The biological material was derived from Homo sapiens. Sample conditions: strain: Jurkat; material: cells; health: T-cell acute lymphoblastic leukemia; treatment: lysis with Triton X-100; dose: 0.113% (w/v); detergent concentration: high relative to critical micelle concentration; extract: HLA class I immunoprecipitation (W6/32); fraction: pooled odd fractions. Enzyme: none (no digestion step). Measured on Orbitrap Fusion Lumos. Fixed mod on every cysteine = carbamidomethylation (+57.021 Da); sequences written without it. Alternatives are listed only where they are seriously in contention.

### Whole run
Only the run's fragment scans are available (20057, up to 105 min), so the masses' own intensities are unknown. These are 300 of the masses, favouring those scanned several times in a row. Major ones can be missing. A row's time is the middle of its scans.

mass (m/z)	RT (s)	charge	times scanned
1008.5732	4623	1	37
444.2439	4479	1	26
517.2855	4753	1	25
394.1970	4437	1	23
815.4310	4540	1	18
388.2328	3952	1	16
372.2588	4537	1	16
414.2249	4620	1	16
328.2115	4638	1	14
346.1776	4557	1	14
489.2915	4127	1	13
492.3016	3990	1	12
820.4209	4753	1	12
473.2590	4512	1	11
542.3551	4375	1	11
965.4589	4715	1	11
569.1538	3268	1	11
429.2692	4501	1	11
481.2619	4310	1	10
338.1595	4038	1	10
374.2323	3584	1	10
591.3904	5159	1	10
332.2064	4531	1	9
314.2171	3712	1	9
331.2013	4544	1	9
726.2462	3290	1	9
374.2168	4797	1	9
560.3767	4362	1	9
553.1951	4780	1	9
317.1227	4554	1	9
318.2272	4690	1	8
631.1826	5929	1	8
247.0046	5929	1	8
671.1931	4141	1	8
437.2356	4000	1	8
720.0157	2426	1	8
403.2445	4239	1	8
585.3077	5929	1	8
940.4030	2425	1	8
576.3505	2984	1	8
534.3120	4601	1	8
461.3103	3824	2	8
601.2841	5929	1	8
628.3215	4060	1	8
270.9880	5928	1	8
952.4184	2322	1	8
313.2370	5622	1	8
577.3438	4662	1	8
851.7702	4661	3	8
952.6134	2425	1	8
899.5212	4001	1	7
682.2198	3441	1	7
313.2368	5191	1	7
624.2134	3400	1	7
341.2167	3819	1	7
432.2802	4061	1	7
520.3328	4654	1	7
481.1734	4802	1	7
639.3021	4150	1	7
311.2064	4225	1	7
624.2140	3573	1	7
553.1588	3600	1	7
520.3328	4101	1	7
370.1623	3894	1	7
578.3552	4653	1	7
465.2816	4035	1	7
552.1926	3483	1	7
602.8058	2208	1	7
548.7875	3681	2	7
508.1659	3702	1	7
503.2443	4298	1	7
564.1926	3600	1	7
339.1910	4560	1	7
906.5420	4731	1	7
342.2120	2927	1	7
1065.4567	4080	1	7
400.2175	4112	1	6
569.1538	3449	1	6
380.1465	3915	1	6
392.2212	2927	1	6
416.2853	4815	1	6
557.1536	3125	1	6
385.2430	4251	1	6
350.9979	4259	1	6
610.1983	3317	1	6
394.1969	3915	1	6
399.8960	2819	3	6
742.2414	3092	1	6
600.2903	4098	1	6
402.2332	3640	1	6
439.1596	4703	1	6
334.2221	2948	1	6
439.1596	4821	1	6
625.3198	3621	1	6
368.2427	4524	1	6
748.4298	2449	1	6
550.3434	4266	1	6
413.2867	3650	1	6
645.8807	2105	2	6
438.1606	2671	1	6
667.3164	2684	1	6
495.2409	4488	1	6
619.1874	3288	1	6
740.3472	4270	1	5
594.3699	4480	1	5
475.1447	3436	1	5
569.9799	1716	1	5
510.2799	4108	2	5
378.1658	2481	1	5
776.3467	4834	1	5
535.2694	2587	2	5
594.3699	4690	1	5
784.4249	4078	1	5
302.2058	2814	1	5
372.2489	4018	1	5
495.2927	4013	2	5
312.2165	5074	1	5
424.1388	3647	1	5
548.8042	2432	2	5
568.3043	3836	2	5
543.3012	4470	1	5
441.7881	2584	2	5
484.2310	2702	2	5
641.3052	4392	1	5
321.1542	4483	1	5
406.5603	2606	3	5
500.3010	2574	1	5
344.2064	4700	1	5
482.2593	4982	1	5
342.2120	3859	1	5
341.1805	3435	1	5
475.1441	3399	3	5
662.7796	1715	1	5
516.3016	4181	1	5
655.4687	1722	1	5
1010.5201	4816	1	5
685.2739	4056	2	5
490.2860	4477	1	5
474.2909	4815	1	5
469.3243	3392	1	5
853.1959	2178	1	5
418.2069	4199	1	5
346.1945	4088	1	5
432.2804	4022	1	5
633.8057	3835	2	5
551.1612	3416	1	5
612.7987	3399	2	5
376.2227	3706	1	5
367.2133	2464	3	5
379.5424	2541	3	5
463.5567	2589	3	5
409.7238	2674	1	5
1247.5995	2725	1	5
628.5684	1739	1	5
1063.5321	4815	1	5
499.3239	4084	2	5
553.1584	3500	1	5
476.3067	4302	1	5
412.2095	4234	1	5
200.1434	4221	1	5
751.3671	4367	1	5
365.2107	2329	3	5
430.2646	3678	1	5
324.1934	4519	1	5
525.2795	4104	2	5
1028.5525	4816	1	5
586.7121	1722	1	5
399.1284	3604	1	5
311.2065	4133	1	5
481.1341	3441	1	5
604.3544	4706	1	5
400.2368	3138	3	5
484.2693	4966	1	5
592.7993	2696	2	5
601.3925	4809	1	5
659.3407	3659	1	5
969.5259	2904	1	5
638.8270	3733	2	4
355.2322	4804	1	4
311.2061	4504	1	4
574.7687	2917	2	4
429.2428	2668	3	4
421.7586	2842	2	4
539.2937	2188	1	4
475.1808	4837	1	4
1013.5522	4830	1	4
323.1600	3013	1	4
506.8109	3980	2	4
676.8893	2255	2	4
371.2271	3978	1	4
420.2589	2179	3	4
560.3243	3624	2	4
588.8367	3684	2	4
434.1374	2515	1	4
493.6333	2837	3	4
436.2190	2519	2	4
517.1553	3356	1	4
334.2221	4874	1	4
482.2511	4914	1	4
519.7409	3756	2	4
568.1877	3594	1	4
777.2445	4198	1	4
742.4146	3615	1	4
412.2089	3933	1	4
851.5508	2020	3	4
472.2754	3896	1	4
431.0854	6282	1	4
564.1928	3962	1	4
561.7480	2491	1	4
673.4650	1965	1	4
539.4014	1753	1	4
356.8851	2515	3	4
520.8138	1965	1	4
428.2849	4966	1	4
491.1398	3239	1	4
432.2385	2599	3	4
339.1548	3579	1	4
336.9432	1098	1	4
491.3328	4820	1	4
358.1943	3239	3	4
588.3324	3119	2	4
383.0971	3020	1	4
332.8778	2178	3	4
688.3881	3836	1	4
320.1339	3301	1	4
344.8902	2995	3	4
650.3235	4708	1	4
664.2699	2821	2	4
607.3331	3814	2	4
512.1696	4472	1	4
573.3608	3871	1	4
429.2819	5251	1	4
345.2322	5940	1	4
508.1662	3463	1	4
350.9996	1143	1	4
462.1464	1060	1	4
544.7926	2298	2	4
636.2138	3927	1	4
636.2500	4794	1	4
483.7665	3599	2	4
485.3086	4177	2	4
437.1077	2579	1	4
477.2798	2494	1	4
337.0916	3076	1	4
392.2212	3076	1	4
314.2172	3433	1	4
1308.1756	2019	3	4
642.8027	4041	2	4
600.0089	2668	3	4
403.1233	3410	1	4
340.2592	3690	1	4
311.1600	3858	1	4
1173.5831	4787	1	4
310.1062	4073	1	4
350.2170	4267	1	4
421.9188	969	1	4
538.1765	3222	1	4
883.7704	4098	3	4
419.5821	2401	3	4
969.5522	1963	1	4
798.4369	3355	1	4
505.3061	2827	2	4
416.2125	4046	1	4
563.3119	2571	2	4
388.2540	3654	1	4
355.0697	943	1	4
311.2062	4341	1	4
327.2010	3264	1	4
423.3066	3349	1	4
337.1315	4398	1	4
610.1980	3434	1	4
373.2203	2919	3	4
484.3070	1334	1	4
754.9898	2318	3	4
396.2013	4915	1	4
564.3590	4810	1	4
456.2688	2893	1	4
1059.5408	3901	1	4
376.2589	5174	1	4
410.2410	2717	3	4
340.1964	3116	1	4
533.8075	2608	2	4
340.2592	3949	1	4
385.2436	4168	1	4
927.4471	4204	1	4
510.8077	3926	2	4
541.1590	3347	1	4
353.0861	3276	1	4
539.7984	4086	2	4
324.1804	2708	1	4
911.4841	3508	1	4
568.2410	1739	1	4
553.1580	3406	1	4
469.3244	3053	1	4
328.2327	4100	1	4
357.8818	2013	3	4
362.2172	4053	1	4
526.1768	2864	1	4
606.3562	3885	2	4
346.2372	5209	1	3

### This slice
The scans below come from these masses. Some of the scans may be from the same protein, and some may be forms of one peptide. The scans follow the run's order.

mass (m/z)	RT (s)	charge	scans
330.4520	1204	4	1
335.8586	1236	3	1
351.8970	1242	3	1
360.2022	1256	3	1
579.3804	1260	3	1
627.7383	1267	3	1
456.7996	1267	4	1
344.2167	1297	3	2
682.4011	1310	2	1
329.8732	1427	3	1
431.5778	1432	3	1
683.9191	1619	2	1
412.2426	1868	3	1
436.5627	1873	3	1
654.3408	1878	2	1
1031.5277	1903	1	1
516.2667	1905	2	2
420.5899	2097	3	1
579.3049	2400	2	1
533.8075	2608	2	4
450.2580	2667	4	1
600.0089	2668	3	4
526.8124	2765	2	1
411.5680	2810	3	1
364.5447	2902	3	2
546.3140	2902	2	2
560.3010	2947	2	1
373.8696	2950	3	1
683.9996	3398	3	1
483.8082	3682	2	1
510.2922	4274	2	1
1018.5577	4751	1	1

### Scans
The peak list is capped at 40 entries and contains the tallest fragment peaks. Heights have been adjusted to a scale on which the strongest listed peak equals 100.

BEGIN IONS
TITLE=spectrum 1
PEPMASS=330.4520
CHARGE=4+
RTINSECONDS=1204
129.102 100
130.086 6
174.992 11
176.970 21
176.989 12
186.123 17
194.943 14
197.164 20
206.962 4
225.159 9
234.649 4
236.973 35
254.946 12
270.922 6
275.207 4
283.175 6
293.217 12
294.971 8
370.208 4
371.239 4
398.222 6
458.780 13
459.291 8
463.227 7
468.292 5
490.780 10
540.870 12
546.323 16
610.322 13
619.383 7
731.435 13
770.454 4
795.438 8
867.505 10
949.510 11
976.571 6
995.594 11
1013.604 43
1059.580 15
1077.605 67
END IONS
Likeliest peptide: KLPGKGKSTM[+15.9949]KK (0.90)
Source protein: Heterochromatin protein 1-binding protein 3 (HP1BP3, Q5SSJ5)
Marked peaks: 275.207 y2, 610.322 y5, 795.438 y7, 398.222 y7++, 490.780 y9++, 1077.605 y10, 129.102 y1-H2O, 130.086 y1-NH3, 459.291 y4-CH4SO, 546.323 y5-CH4SO, 731.435 y7-CH4SO, 458.780 y9-CH4SO++, 1013.604 y10-CH4SO, 225.159 b2-NH3, 283.175 internal PGK, 371.239 internal GKGK, 468.292 internal PGKGK

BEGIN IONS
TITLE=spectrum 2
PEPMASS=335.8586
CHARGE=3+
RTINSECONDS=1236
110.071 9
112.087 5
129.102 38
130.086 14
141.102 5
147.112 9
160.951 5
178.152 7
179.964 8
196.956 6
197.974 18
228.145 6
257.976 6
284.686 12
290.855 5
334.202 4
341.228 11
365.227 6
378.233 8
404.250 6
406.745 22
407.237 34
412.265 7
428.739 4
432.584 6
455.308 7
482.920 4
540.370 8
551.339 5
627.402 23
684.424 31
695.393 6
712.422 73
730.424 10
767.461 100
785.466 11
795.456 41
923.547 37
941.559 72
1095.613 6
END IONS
Likeliest peptide: RALARSGM[+15.9949]K (0.99)
Source protein: Small ribosomal subunit protein uS11 (RPS14, P62263)
Marked peaks: 147.112 y1, 228.145 b2, 341.228 b3, 412.265 b4, 284.686 b5++, 712.422 b7, 129.102 y1-H2O, 130.086 y1-NH3, 551.339 b5-NH3, 695.393 b7-NH3, 795.456 b8-CH4SO, 684.424 a7, 112.087 imm(R-NH3)

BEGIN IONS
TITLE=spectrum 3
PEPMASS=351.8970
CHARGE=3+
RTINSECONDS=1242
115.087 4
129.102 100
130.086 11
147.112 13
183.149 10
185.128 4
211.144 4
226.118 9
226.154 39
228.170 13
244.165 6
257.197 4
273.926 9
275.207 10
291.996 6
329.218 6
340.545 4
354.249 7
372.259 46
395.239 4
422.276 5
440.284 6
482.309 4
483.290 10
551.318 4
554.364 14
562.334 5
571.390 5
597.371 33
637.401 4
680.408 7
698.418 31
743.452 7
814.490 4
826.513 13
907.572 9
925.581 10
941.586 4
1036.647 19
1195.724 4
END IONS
Likeliest peptide: KVKTPQPKK (0.99)
Source protein: Histone H1.3 (H1-3, P16402)
Marked peaks: 147.112 y1, 275.207 y2, 372.259 y3, 597.371 y5, 698.418 y6, 826.513 y7, 925.581 y8, 228.170 b2, 554.364 b5, 907.572 b8, 129.102 y1-H2O, 130.086 y1-NH3, 257.197 y2-H2O, 354.249 y3-H2O, 482.309 y4-H2O, 483.290 y4-NH3, 680.408 y6-H2O, 211.144 b2-NH3, 440.284 b4-NH3, 226.118 internal PQ, 226.154 internal PK, 329.218 internal VKT

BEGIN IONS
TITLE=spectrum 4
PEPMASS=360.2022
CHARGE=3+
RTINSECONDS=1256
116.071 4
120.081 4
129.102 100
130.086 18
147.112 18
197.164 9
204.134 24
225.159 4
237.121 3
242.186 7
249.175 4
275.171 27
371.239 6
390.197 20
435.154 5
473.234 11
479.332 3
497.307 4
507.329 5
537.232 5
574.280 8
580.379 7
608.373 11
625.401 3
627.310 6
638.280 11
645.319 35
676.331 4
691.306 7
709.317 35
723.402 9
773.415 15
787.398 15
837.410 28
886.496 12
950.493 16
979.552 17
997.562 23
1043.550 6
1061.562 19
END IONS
Likeliest peptide: KLKATM[+15.9949]DAGK (0.99)
Source protein: Adenylate kinase 2, mitochondrial (AK2, P54819)
Marked peaks: 147.112 y1, 204.134 y2, 275.171 y3, 390.197 y4, 537.232 y5, 638.280 y6, 709.317 y7, 837.410 y8, 950.493 y9, 242.186 b2, 129.102 y1-H2O, 130.086 y1-NH3, 473.234 y5-CH4SO, 574.280 y6-CH4SO, 645.319 y7-CH4SO, 691.306 y7-H2O, 773.415 y8-CH4SO, 886.496 y9-CH4SO, 225.159 b2-NH3, 625.401 b6-CH4SO, 787.398 b7-NH3, 435.154 internal ATM[+15.9949]D

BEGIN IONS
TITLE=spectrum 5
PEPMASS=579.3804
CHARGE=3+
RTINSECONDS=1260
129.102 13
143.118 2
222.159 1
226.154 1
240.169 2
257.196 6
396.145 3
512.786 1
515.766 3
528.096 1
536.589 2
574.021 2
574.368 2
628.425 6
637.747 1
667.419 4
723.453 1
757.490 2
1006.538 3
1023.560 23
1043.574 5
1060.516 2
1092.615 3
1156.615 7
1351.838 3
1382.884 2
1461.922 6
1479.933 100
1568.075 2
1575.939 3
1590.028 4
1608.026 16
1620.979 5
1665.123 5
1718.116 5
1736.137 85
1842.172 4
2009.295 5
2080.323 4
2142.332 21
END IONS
Likeliest peptide: KKPAAAGVKKVAKSPKK (0.90)
Source protein: Histone H1.5 (H1-5, P16401)
Marked peaks: 757.490 y7, 1382.884 y14, 1479.933 y15, 1608.026 y16, 257.196 b2, 129.102 b2++, 723.453 b8, 1461.922 b15, 1590.028 b16, 240.169 b2-NH3, 226.154 internal KP

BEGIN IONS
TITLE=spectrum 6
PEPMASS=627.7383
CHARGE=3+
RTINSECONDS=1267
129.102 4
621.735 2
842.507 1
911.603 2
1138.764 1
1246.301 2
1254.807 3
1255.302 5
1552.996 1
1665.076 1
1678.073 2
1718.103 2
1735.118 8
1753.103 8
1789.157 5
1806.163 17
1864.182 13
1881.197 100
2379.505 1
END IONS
Likeliest peptide: KSIKKTPKKVKKPATAAG (0.90)
Source protein: Histone H1.3 (H1-3, P16402)
Marked peaks: 842.507 y9, 1552.996 y15, 1753.103 y17, 911.603 b8, 1138.764 b10, 1735.118 b16, 1806.163 b17, 1718.103 b16-NH3, 621.735 parent-H2O+++, 1881.197 parent

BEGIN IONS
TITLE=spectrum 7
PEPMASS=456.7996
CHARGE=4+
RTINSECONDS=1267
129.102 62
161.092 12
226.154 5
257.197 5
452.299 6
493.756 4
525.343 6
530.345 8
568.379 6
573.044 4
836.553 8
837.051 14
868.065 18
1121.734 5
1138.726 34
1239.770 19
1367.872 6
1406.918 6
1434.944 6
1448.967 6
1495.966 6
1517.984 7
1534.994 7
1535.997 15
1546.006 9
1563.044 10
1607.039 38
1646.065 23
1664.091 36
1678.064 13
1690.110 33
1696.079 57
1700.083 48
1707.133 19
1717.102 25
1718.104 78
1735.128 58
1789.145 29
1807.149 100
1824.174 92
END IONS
Compared with scan 6, the neutral mass is about 57.02 Da lighter. Shared peaks include scan 6's b16. Moved by the same mass: scan 6's y15 to 1495.966 (y14 here), y17 to 1696.079 (y16 here).
Likeliest peptide: KSIKKTPKKVKKPATAA (0.99)
Source protein: Histone H1.3 (H1-3, P16402)
Marked peaks: 161.092 y2, 1138.726 y11, 1239.770 y12, 1367.872 y13, 1495.966 y14, 1696.079 y16, 1563.044 b14, 1664.091 b15, 1735.128 b16, 868.065 b16++, 1678.064 y16-H2O, 568.379 b5-NH3, 1121.734 b10-NH3, 1546.006 b14-NH3, 1718.104 b16-NH3, 1707.133 a16, 452.299 parent-H2O++++, 1824.174 parent, 226.154 internal PK, 257.197 internal KK

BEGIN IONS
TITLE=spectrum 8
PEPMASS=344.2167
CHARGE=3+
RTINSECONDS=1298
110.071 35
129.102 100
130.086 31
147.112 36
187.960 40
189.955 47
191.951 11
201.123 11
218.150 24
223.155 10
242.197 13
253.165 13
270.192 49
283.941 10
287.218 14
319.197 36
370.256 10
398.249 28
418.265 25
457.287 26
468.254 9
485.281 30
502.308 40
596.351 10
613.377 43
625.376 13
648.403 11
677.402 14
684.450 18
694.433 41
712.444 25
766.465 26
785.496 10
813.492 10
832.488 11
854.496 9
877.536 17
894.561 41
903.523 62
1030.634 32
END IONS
Likeliest peptide: RLQSKVTAK (0.99)
Source protein: Argininosuccinate synthase (ASS1, P00966)
Marked peaks: 147.112 y1, 218.150 y2, 319.197 y3, 418.265 y4, 270.192 b2, 398.249 b3, 485.281 b4, 613.377 b5, 712.444 b6, 813.492 b7, 129.102 y1-H2O, 130.086 y1-NH3, 201.123 y2-NH3, 253.165 b2-NH3, 468.254 b4-NH3, 596.351 b5-NH3, 694.433 b6-H2O, 242.197 a2, 370.256 a3, 457.287 a4, 684.450 a6, 785.496 a7, 1030.634 parent

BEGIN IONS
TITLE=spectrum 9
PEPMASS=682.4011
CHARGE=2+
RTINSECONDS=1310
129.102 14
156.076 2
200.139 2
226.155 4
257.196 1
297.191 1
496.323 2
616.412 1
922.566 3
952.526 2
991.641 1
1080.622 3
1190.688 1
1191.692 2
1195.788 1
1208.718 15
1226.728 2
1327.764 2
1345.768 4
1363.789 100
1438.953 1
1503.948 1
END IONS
Likeliest peptide: RIAGQVAAANKKH (0.80); else something unlisted (0.20)
Source protein: Small ribosomal subunit protein eS19 (RPS19, P39019), if the peptide is right
Marked peaks: 156.076 y1, 952.526 b10, 1080.622 b11, 1208.718 b12, 1190.688 y12-NH3, 1191.692 b12-NH3, 1363.789 parent

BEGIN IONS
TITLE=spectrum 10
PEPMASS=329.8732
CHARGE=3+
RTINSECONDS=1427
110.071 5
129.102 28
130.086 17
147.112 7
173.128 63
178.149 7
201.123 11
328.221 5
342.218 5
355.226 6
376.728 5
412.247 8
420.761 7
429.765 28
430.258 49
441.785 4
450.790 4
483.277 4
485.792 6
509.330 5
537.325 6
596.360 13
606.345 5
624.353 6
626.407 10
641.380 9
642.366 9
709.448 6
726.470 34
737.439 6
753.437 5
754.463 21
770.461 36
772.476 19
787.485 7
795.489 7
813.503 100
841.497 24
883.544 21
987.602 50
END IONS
Likeliest peptide: SLLRRGASK (0.99)
Source protein: Nuclear mitotic apparatus protein 1 (NUMA1, Q14980)
Marked peaks: 147.112 y1, 787.485 y7, 450.790 y8++, 201.123 b2, 626.407 b5, 342.218 b6++, 754.463 b7, 841.497 b8, 129.102 y1-H2O, 130.086 y1-NH3, 770.461 y7-NH3, 883.544 y8-NH3, 441.785 y8-H2O++, 737.439 b7-NH3, 412.247 b8-H2O++, 173.128 a2, 726.470 a7, 813.503 a8, 987.602 parent

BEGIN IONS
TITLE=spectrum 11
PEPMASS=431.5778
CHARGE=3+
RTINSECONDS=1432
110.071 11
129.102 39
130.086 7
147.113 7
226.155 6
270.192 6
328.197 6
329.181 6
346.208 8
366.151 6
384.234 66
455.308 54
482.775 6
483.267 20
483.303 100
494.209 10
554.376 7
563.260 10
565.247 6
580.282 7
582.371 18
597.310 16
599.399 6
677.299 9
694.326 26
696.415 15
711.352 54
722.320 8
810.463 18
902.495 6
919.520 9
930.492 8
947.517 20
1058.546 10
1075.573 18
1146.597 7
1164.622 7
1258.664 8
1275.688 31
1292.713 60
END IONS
Likeliest peptide: RINVVNNHQAK (0.99)
Source protein: Polymerase delta-interacting protein 3 (POLDIP3, Q9BY77)
Marked peaks: 147.113 y1, 346.208 y3, 483.267 y4, 597.310 y5, 711.352 y6, 270.192 b2, 384.234 b3, 483.303 b4, 582.371 b5, 696.415 b6, 810.463 b7, 947.517 b8, 1075.573 b9, 129.102 y1-H2O, 130.086 y1-NH3, 328.197 y3-H2O, 329.181 y3-NH3, 580.282 y5-NH3, 694.326 y6-NH3, 930.492 b8-NH3, 1058.546 b9-NH3, 455.308 a4, 554.376 a5, 919.520 a8, 1292.713 parent, 366.151 internal NNH, 494.209 internal NNHQ, 110.071 imm(H)

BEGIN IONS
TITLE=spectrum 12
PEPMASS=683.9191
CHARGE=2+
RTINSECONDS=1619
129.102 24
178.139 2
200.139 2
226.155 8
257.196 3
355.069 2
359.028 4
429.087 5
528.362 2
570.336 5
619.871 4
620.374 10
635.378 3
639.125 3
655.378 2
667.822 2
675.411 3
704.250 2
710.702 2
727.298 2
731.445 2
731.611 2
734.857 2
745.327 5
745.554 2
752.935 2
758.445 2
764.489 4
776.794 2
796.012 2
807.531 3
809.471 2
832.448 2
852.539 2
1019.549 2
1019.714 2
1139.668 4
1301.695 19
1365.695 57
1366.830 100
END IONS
Likeliest peptide: KVFEVHVRPKK (0.90)
Source protein: Intercellular adhesion molecule 2 (ICAM2, P13598)
Marked peaks: 528.362 y4, 764.489 y6, 1139.668 y9, 570.336 y9++, 619.871 y10++, 129.102 y1-H2O, 257.196 y2-H2O, 675.411 parent-NH3++, 1366.830 parent

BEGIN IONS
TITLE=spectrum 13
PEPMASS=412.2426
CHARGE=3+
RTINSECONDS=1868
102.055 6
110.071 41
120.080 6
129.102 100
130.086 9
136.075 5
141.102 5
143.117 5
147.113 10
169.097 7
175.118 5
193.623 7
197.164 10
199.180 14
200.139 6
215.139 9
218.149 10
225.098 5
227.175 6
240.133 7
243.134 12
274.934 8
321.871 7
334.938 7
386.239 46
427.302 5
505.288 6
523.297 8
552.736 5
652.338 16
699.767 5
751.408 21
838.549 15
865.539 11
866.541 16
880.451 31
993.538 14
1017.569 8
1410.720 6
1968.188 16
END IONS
Likeliest peptide: KLLEVEHPAAK (0.99)
Source protein: T-complex protein 1 subunit alpha (TCP1, P17987)
Marked peaks: 147.113 y1, 218.149 y2, 386.239 y4, 193.623 y4++, 523.297 y5, 652.338 y6, 751.408 y7, 880.451 y8, 993.538 y9, 1017.569 b9, 129.102 y1-H2O, 130.086 y1-NH3, 200.139 y2-H2O, 141.102 internal PA-CO, 169.097 internal PA, 199.180 internal LL-CO, 215.139 internal LE-CO, 227.175 internal LL, 240.133 internal PAA, 243.134 internal LE, 102.055 imm(E), 110.071 imm(H)

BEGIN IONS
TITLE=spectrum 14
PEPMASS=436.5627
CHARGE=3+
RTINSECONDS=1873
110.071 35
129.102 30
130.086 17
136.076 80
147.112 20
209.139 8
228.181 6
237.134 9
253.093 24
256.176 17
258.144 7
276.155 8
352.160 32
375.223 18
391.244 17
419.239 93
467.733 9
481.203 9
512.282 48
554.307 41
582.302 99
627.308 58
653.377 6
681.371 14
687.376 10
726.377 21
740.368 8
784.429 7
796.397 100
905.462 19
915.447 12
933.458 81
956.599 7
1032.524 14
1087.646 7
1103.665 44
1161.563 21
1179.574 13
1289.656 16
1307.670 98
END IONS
Likeliest peptide: RVYYVDHVEK (0.99)
Source protein: E3 ubiquitin-protein ligase Itchy homolog (ITCH, Q96J02)
Marked peaks: 147.112 y1, 276.155 y2, 375.223 y3, 512.282 y4, 627.308 y5, 726.377 y6, 256.176 b2, 419.239 b3, 582.302 b4, 681.371 b5, 796.397 b6, 933.458 b7, 1032.524 b8, 1161.563 b9, 129.102 y1-H2O, 130.086 y1-NH3, 258.144 y2-H2O, 915.447 b7-H2O, 228.181 a2, 391.244 a3, 554.307 a4, 653.377 a5, 905.462 a7, 1307.670 parent, 209.139 internal HV-CO, 237.134 internal HV, 253.093 internal DH, 352.160 internal VDH, 481.203 internal DHVE, 110.071 imm(H), 136.076 imm(Y)

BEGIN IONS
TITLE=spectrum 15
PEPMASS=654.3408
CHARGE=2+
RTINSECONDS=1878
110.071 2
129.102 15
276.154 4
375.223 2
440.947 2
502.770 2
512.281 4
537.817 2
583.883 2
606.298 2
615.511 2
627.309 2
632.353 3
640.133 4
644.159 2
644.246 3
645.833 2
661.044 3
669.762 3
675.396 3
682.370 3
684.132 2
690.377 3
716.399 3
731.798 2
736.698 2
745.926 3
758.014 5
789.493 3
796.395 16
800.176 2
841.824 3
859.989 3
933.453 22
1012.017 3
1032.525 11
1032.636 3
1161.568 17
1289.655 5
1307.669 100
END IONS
The same neutral mass as scan 14, in a different charge state and at about the same time. The peaks in common include scan 14's b6, b7, b8, b9, y2, y3, y4 and y5.
Likeliest peptide: RVYYVDHVEK (0.99)
Source protein: E3 ubiquitin-protein ligase Itchy homolog (ITCH, Q96J02)
Marked peaks: 276.154 y2, 375.223 y3, 512.281 y4, 627.309 y5, 796.395 b6, 933.453 b7, 1032.525 b8, 1161.568 b9, 129.102 y1-H2O, 645.833 parent-NH3++, 1307.669 parent, 110.071 imm(H)

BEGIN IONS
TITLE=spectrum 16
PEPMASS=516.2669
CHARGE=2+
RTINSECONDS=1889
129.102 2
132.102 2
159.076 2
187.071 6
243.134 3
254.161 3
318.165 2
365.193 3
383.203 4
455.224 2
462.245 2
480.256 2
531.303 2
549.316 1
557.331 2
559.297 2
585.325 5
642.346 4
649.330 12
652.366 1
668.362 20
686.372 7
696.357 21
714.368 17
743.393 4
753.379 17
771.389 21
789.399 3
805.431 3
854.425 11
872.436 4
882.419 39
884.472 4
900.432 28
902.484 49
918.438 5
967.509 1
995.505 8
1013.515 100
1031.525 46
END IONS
Likeliest peptide: EPRPPHGEL (0.99)
Source protein: Thymidylate synthase (TYMS, P04818)
Marked peaks: 132.102 y1, 318.165 y3, 455.224 y4, 649.330 y6, 805.431 y7, 902.484 y8, 383.203 b3, 480.256 b4, 714.368 b6, 771.389 b7, 900.432 b8, 243.134 y2-H2O, 884.472 y8-H2O, 365.193 b3-H2O, 462.245 b4-H2O, 559.297 b5-H2O, 696.357 b6-H2O, 753.379 b7-H2O, 882.419 b8-H2O, 686.372 a6, 743.393 a7, 872.436 a8, 1031.525 parent, 159.076 internal GE-CO, 187.071 internal GE, 254.161 internal PR, 585.325 internal PRPPH, 642.346 internal PRPPHG

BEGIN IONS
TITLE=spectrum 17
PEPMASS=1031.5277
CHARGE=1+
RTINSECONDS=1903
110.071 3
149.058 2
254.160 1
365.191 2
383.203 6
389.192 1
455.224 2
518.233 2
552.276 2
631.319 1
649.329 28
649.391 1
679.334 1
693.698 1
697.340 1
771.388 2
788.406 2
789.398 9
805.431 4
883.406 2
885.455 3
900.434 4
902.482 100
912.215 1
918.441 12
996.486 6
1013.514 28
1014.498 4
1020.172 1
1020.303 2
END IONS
Same neutral mass as scan 16, at another charge and at about the same time. The peaks in common include that scan's b3, b7, b8, y4, y6, y7 and y8.
Likeliest peptide: EPRPPHGEL (0.99)
Source protein: Thymidylate synthase (TYMS, P04818)
Marked peaks: 455.224 y4, 552.276 y5, 649.329 y6, 805.431 y7, 902.482 y8, 383.203 b3, 771.388 b7, 900.434 b8, 631.319 y6-H2O, 788.406 y7-NH3, 885.455 y8-NH3, 697.340 b6-NH3, 883.406 b8-NH3, 1013.514 parent-H2O, 1014.498 parent-NH3, 254.160 internal PR, 389.192 internal PPHG, 518.233 internal PPHGE, 110.071 imm(H)

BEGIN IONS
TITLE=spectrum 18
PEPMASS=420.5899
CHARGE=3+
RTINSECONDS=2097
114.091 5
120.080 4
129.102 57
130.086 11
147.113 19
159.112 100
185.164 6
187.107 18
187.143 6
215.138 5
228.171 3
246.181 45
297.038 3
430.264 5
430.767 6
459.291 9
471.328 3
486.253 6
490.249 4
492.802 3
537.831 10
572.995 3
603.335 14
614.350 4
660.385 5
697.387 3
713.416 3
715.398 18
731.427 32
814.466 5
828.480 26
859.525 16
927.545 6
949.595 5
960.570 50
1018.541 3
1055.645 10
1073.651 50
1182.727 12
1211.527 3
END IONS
Likeliest peptide: SVITKKLEDVK (0.99)
Source protein: Tumor protein D52 (TPD52, P55327)
Marked peaks: 147.113 y1, 246.181 y2, 490.249 y4, 603.335 y5, 731.427 y6, 859.525 y7, 430.264 y7++, 960.570 y8, 1073.651 y9, 187.107 b2, 129.102 y1-H2O, 130.086 y1-NH3, 228.171 y2-H2O, 713.416 y6-H2O, 1055.645 y9-H2O, 159.112 a2, 187.143 internal IT-CO, 215.138 internal IT, 471.328 internal ITKK, 486.253 internal KLED

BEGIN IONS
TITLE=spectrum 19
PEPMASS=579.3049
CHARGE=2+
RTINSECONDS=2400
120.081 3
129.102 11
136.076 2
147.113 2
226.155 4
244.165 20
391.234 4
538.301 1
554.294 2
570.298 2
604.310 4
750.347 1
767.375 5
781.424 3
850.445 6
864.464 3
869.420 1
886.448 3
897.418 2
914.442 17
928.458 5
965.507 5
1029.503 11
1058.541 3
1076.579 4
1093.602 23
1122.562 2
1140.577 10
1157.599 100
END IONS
Likeliest peptide: KTM[+15.9949]NIYFPK (0.99)
Source protein: Phospholipase A-2-activating protein (PLAA, Q9Y263)
Marked peaks: 147.113 y1, 244.165 y2, 391.234 y3, 554.294 y4, 781.424 y6, 928.458 y7, 1029.503 y8, 604.310 b5, 767.375 b6, 914.442 b7, 129.102 y1-H2O, 226.155 y2-H2O, 864.464 y7-CH4SO, 965.507 y8-CH4SO, 750.347 b6-NH3, 850.445 b7-CH4SO, 897.418 b7-NH3, 886.448 a7, 570.298 parent-H2O++, 1157.599 parent, 120.081 imm(F), 136.076 imm(Y)

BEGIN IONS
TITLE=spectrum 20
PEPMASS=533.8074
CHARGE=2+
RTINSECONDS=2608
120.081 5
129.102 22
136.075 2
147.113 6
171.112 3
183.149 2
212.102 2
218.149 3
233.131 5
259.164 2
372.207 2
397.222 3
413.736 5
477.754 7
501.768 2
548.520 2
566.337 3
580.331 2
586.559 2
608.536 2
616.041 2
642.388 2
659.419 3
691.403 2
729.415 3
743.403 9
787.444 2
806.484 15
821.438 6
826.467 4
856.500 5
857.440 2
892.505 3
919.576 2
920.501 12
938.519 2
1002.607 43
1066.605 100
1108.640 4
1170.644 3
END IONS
Likeliest peptide: M[+15.9949]LFSRGLVK (0.99)
Source protein: Superkiller complex protein 2 (SKIC2, Q15477)
Marked peaks: 147.113 y1, 659.419 y6, 806.484 y7, 919.576 y8, 821.438 b7, 920.501 b8, 129.102 y1-H2O, 642.388 y6-NH3, 856.500 b8-CH4SO, 233.131 a2, 892.505 a8, 1066.605 parent, 120.081 imm(F)

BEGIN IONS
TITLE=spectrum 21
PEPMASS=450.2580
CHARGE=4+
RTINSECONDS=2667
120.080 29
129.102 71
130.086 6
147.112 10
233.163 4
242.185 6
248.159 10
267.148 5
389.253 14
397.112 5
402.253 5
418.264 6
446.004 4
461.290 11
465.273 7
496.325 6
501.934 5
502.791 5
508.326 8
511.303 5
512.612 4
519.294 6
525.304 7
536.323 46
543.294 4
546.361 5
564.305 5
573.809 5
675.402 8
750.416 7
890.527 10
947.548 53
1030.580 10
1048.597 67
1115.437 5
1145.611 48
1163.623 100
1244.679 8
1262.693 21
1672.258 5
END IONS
Likeliest peptide: KLFFVDTGSKEKGLTK (0.99)
Source protein: Ribosome biogenesis protein NOP53 (NOP53, Q9NZM5)
Marked peaks: 147.112 y1, 248.159 y2, 418.264 y4, 546.361 y5, 675.402 y6, 402.253 y7++, 890.527 y8, 947.548 y9, 1048.597 y10, 1163.623 y11, 1262.693 y12, 242.185 b2, 389.253 b3, 536.323 b4, 750.416 b6, 129.102 y1-H2O, 130.086 y1-NH3, 465.273 y9-H2O++, 1030.580 y10-H2O, 1145.611 y11-H2O, 1244.679 y12-H2O, 519.294 b4-NH3, 508.326 a4, 446.004 parent-NH3++++, 120.080 imm(F)

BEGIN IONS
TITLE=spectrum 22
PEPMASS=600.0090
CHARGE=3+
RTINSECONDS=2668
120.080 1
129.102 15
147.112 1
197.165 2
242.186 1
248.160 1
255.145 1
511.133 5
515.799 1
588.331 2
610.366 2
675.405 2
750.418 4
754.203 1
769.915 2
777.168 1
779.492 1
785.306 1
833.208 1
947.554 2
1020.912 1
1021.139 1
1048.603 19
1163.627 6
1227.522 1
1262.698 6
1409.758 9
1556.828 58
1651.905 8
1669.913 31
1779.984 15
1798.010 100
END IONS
The same neutral mass as scan 21, at another charge and at about the same time. The peaks in common include that scan's b6, y1, y2, y6, y9, y10, y11 and y12.
Likeliest peptide: KLFFVDTGSKEKGLTK (0.99)
Source protein: Ribosome biogenesis protein NOP53 (NOP53, Q9NZM5)
Marked peaks: 147.112 y1, 248.160 y2, 675.405 y6, 947.554 y9, 1048.603 y10, 1163.627 y11, 1262.698 y12, 1409.758 y13, 1556.828 y14, 1669.913 y15, 242.186 b2, 750.418 b6, 1651.905 b15, 129.102 y1-H2O, 515.799 y10-H2O++, 769.915 y14-H2O++, 1798.010 parent, 120.080 imm(F)

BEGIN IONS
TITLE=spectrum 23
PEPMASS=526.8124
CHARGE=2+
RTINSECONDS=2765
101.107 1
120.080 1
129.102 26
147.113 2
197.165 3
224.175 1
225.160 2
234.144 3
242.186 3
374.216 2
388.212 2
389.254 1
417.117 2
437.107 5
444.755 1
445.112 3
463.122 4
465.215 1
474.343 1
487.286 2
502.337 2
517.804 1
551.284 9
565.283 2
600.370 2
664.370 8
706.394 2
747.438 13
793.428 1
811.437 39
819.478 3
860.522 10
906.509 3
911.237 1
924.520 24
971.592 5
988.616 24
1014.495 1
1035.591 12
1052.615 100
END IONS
Likeliest peptide: KLFIGM[+15.9949]ISK (0.99)
Source protein: CUGBP Elav-like family member 1 (CELF1, Q92879)
Marked peaks: 147.113 y1, 234.144 y2, 551.284 y5, 664.370 y6, 811.437 y7, 924.520 y8, 242.186 b2, 389.254 b3, 502.337 b4, 706.394 b6, 819.478 b7, 906.509 b8, 129.102 y1-H2O, 487.286 y5-CH4SO, 600.370 y6-CH4SO, 747.438 y7-CH4SO, 793.428 y7-H2O, 860.522 y8-CH4SO, 224.175 b2-H2O, 225.160 b2-NH3, 444.755 b8-H2O++, 101.107 a1, 474.343 a4, 517.804 parent-H2O++, 1052.615 parent, 465.215 internal FIGM[+15.9949], 120.080 imm(F)

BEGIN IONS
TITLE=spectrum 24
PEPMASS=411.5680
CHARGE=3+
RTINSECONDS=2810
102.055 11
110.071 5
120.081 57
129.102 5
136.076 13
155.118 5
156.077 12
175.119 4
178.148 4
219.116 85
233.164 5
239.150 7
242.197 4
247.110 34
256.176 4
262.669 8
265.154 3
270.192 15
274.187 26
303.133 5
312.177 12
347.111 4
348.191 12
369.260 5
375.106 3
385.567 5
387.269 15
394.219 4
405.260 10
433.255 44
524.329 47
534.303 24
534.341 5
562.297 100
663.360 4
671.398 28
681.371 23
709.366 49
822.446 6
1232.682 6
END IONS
Likeliest peptide: RLYEFIVRH (0.99)
Source protein: DNA topoisomerase 3-alpha (TOP3A, Q13472)
Marked peaks: 156.077 y1, 312.177 y2, 524.329 y4, 262.669 y4++, 671.398 y5, 270.192 b2, 433.255 b3, 562.297 b4, 709.366 b5, 822.446 b6, 394.219 y3-NH3, 242.197 a2, 405.260 a3, 534.303 a4, 681.371 a5, 1232.682 parent, 256.176 internal VR, 369.260 internal IVR, 102.055 imm(E), 110.071 imm(H), 120.081 imm(F), 136.076 imm(Y)

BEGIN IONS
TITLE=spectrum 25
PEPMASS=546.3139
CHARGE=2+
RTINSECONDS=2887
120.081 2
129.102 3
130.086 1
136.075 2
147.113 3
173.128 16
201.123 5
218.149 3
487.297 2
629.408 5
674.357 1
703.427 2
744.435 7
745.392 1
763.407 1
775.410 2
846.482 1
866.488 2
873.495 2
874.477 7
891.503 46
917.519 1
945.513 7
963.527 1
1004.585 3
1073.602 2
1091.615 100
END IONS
Likeliest peptide: SIFDGRVVAK (0.99)
Source protein: Calcium load-activated calcium channel (TMCO1, Q9UM00)
Marked peaks: 147.113 y1, 218.149 y2, 629.408 y6, 744.435 y7, 891.503 y8, 1004.585 y9, 201.123 b2, 775.410 b7, 874.477 b8, 945.513 b9, 129.102 y1-H2O, 130.086 y1-NH3, 873.495 y8-H2O, 173.128 a2, 846.482 a8, 917.519 a9, 1091.615 parent, 120.081 imm(F)

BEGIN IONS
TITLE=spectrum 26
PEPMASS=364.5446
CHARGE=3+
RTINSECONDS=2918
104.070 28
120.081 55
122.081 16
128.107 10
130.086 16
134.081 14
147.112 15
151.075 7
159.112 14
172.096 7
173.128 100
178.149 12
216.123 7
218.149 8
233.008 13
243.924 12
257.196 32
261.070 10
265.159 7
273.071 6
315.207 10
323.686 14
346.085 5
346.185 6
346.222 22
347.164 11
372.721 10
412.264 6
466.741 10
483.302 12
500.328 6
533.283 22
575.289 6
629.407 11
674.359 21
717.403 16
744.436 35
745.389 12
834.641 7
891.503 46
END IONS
The same neutral mass as scan 25, at another charge. Shared peaks include that scan's y1, y2, y6, y7 and y8.
Likeliest peptide: SIFDGRVVAK (0.99)
Source protein: Calcium load-activated calcium channel (TMCO1, Q9UM00)
Marked peaks: 147.112 y1, 218.149 y2, 159.112 y3++, 629.407 y6, 315.207 y6++, 744.436 y7, 372.721 y7++, 891.503 y8, 130.086 y1-NH3, 173.128 a2, 412.264 internal GRVV, 120.081 imm(F)

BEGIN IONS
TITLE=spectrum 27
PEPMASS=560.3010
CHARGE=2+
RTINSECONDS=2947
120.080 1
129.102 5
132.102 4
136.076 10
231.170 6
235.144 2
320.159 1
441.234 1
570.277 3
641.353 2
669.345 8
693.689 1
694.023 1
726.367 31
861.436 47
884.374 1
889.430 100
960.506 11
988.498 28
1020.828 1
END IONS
Likeliest peptide: FRHEVGYVL (0.99)
Source protein: Deoxyhypusine hydroxylase (DOHH, Q9BU89)
Marked peaks: 132.102 y1, 231.170 y2, 441.234 b3, 570.277 b4, 669.345 b5, 726.367 b6, 889.430 b7, 988.498 b8, 641.353 a5, 861.436 a7, 960.506 a8, 320.159 internal VGY, 120.080 imm(F), 136.076 imm(Y)

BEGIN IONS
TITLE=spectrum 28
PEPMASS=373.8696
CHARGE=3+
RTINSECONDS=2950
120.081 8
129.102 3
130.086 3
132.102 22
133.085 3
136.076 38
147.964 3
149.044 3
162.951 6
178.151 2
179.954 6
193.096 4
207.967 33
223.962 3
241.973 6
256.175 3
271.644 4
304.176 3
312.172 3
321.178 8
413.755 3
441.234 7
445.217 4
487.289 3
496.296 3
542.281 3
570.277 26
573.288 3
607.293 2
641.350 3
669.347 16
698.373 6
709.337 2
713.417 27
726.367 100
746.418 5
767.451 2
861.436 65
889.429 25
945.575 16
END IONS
The same neutral mass as scan 27, in a different charge state and at about the same time. Shared peaks include scan 27's b3, b4, b5, b6, b7 and y1.
Likeliest peptide: FRHEVGYVL (0.99)
Source protein: Deoxyhypusine hydroxylase (DOHH, Q9BU89)
Marked peaks: 132.102 y1, 304.176 b2, 441.234 b3, 570.277 b4, 669.347 b5, 726.367 b6, 889.429 b7, 445.217 b7++, 709.337 b6-NH3, 542.281 a4, 641.350 a5, 698.373 a6, 861.436 a7, 120.081 imm(F), 136.076 imm(Y)

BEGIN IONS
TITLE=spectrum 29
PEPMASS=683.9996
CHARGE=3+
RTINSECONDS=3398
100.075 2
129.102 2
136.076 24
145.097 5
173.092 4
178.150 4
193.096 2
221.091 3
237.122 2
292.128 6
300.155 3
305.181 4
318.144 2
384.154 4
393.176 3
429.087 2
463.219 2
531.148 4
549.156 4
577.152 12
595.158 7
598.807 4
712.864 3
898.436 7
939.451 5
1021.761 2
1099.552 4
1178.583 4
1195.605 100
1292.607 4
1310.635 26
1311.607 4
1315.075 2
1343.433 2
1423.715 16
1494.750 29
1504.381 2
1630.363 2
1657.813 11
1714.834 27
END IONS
Likeliest peptide: ATYGYALDPSLDNHQVSAK (0.99)
Source protein: Pre-mRNA-processing factor 17 (CDC40, O60508)
Marked peaks: 305.181 y3, 898.436 y8, 1195.605 y11, 1310.635 y12, 1423.715 y13, 1494.750 y14, 1657.813 y15, 1714.834 y16, 939.451 y17++, 173.092 b2, 393.176 b4, 129.102 y1-H2O, 1178.583 y11-NH3, 318.144 b3-H2O, 145.097 a2, 193.096 internal YG-CO, 221.091 internal YG, 292.128 internal GYA, 300.155 internal ALD, 384.154 internal YGY, 463.219 internal YALD, 136.076 imm(Y)

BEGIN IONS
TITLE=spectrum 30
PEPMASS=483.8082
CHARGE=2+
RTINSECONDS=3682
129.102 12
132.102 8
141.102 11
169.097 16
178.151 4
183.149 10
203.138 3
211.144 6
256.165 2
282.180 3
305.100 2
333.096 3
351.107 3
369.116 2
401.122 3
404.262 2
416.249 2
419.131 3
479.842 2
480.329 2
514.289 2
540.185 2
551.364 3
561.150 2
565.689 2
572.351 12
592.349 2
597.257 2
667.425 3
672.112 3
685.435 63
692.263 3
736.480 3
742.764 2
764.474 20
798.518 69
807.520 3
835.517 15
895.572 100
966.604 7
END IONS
Likeliest peptide: APIIRVGGAL (0.99)
Source protein: Mitotic checkpoint serine/threonine-protein kinase BUB1 beta (BUB1B, O60566)
Marked peaks: 132.102 y1, 203.138 y2, 416.249 y5, 572.351 y6, 685.435 y7, 798.518 y8, 895.572 y9, 169.097 b2, 282.180 b3, 551.364 b5, 764.474 b8, 835.517 b9, 141.102 a2, 736.480 a8, 807.520 a9, 966.604 parent, 183.149 internal PI-CO, 211.144 internal PI, 480.329 internal PIIR

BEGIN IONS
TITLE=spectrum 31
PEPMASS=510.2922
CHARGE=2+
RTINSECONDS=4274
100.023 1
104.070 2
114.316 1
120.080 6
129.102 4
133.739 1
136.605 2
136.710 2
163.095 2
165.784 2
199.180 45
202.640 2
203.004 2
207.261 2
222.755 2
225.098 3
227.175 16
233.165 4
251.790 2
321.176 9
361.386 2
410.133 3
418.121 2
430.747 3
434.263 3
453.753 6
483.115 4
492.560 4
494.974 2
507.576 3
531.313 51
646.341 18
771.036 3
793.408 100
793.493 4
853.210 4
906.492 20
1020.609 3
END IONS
Likeliest peptide: LLFDPISSK (0.99)
Source protein: DDB1- and CUL4-associated factor 10 (DCAF10, Q5QP82)
Marked peaks: 321.176 y3, 434.263 y4, 531.313 y5, 646.341 y6, 793.408 y7, 906.492 y8, 453.753 y8++, 227.175 b2, 129.102 y1-H2O, 199.180 a2, 120.080 imm(F)

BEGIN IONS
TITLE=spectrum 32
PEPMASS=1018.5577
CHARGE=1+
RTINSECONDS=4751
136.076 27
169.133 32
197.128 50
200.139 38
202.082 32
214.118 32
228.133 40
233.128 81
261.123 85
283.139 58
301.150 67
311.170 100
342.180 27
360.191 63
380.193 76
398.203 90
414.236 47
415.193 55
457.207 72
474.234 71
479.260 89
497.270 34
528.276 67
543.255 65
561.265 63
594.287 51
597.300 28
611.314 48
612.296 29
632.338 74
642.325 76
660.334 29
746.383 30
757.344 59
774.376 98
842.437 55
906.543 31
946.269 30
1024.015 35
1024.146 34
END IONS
Likeliest peptide: YPVNSVNIL (0.99)
Source protein: T-complex protein 1 subunit alpha (TCP1, P17987)
Marked peaks: 261.123 b2, 360.191 b3, 474.234 b4, 561.265 b5, 660.334 b6, 774.376 b7, 457.207 b4-NH3, 543.255 b5-H2O, 642.325 b6-H2O, 757.344 b7-NH3, 233.128 a2, 632.338 a6, 746.383 a7, 283.139 internal VNS-H2O, 301.150 internal VNS, 311.170 internal PVN, 398.203 internal PVNS, 414.236 internal SVNI, 415.193 internal NSVN, 497.270 internal PVNSV, 611.314 internal PVNSVN, 136.076 imm(Y)

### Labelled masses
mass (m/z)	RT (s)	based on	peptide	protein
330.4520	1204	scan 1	KLPGKGKSTM[+15.9949]KK	HP1BP3
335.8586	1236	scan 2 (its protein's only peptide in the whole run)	RALARSGM[+15.9949]K	RPS14 (rests on one peptide)
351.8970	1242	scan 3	KVKTPQPKK	H1-3
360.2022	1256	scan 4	KLKATM[+15.9949]DAGK	AK2
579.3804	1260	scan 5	KKPAAAGVKKVAKSPKK	H1-5
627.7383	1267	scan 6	KSIKKTPKKVKKPATAAG	H1-3
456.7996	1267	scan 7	KSIKKTPKKVKKPATAA	H1-3
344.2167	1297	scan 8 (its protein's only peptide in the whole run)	RLQSKVTAK	ASS1 (rests on one peptide)
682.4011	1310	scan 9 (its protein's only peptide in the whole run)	RIAGQVAAANKKH (uncertain)	RPS19, if the peptide is right (rests on one peptide)
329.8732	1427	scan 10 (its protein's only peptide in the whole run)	SLLRRGASK	NUMA1 (rests on one peptide)
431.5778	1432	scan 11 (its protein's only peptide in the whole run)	RINVVNNHQAK	POLDIP3 (rests on one peptide)
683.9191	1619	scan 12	KVFEVHVRPKK	ICAM2
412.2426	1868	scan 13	KLLEVEHPAAK	TCP1
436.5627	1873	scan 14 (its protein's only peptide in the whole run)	RVYYVDHVEK	ITCH (rests on one peptide)
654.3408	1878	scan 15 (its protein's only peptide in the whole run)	RVYYVDHVEK	ITCH (rests on one peptide)
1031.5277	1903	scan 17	EPRPPHGEL	TYMS
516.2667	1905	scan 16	EPRPPHGEL	TYMS
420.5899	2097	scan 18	SVITKKLEDVK	TPD52
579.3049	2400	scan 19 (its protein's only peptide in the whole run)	KTM[+15.9949]NIYFPK	PLAA (rests on one peptide)
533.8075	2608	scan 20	M[+15.9949]LFSRGLVK	SKIC2
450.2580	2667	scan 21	KLFFVDTGSKEKGLTK	NOP53
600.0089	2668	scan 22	KLFFVDTGSKEKGLTK	NOP53
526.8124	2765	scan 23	KLFIGM[+15.9949]ISK	CELF1
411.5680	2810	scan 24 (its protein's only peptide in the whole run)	RLYEFIVRH	TOP3A (rests on one peptide)
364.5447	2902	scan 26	SIFDGRVVAK	TMCO1
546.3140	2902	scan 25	SIFDGRVVAK	TMCO1
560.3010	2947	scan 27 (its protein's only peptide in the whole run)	FRHEVGYVL	DOHH (rests on one peptide)
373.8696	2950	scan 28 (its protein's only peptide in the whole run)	FRHEVGYVL	DOHH (rests on one peptide)
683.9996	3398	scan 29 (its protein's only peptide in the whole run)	ATYGYALDPSLDNHQVSAK	CDC40 (rests on one peptide)
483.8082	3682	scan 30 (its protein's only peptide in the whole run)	APIIRVGGAL	BUB1B (rests on one peptide)
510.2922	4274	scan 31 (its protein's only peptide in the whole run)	LLFDPISSK	DCAF10 (rests on one peptide)
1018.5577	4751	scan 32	YPVNSVNIL	TCP1

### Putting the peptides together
- Scans 3, 6 and 7: 3 peptides of Histone H1.3 (H1-3, P16402). These scans cover residues 150-167 and 177-185 of its 221 residues.
- Scans 13 and 32: 2 peptides of T-complex protein 1 subunit alpha (TCP1, P17987). These scans cover residues 63-73 and 190-198 of its 556 residues.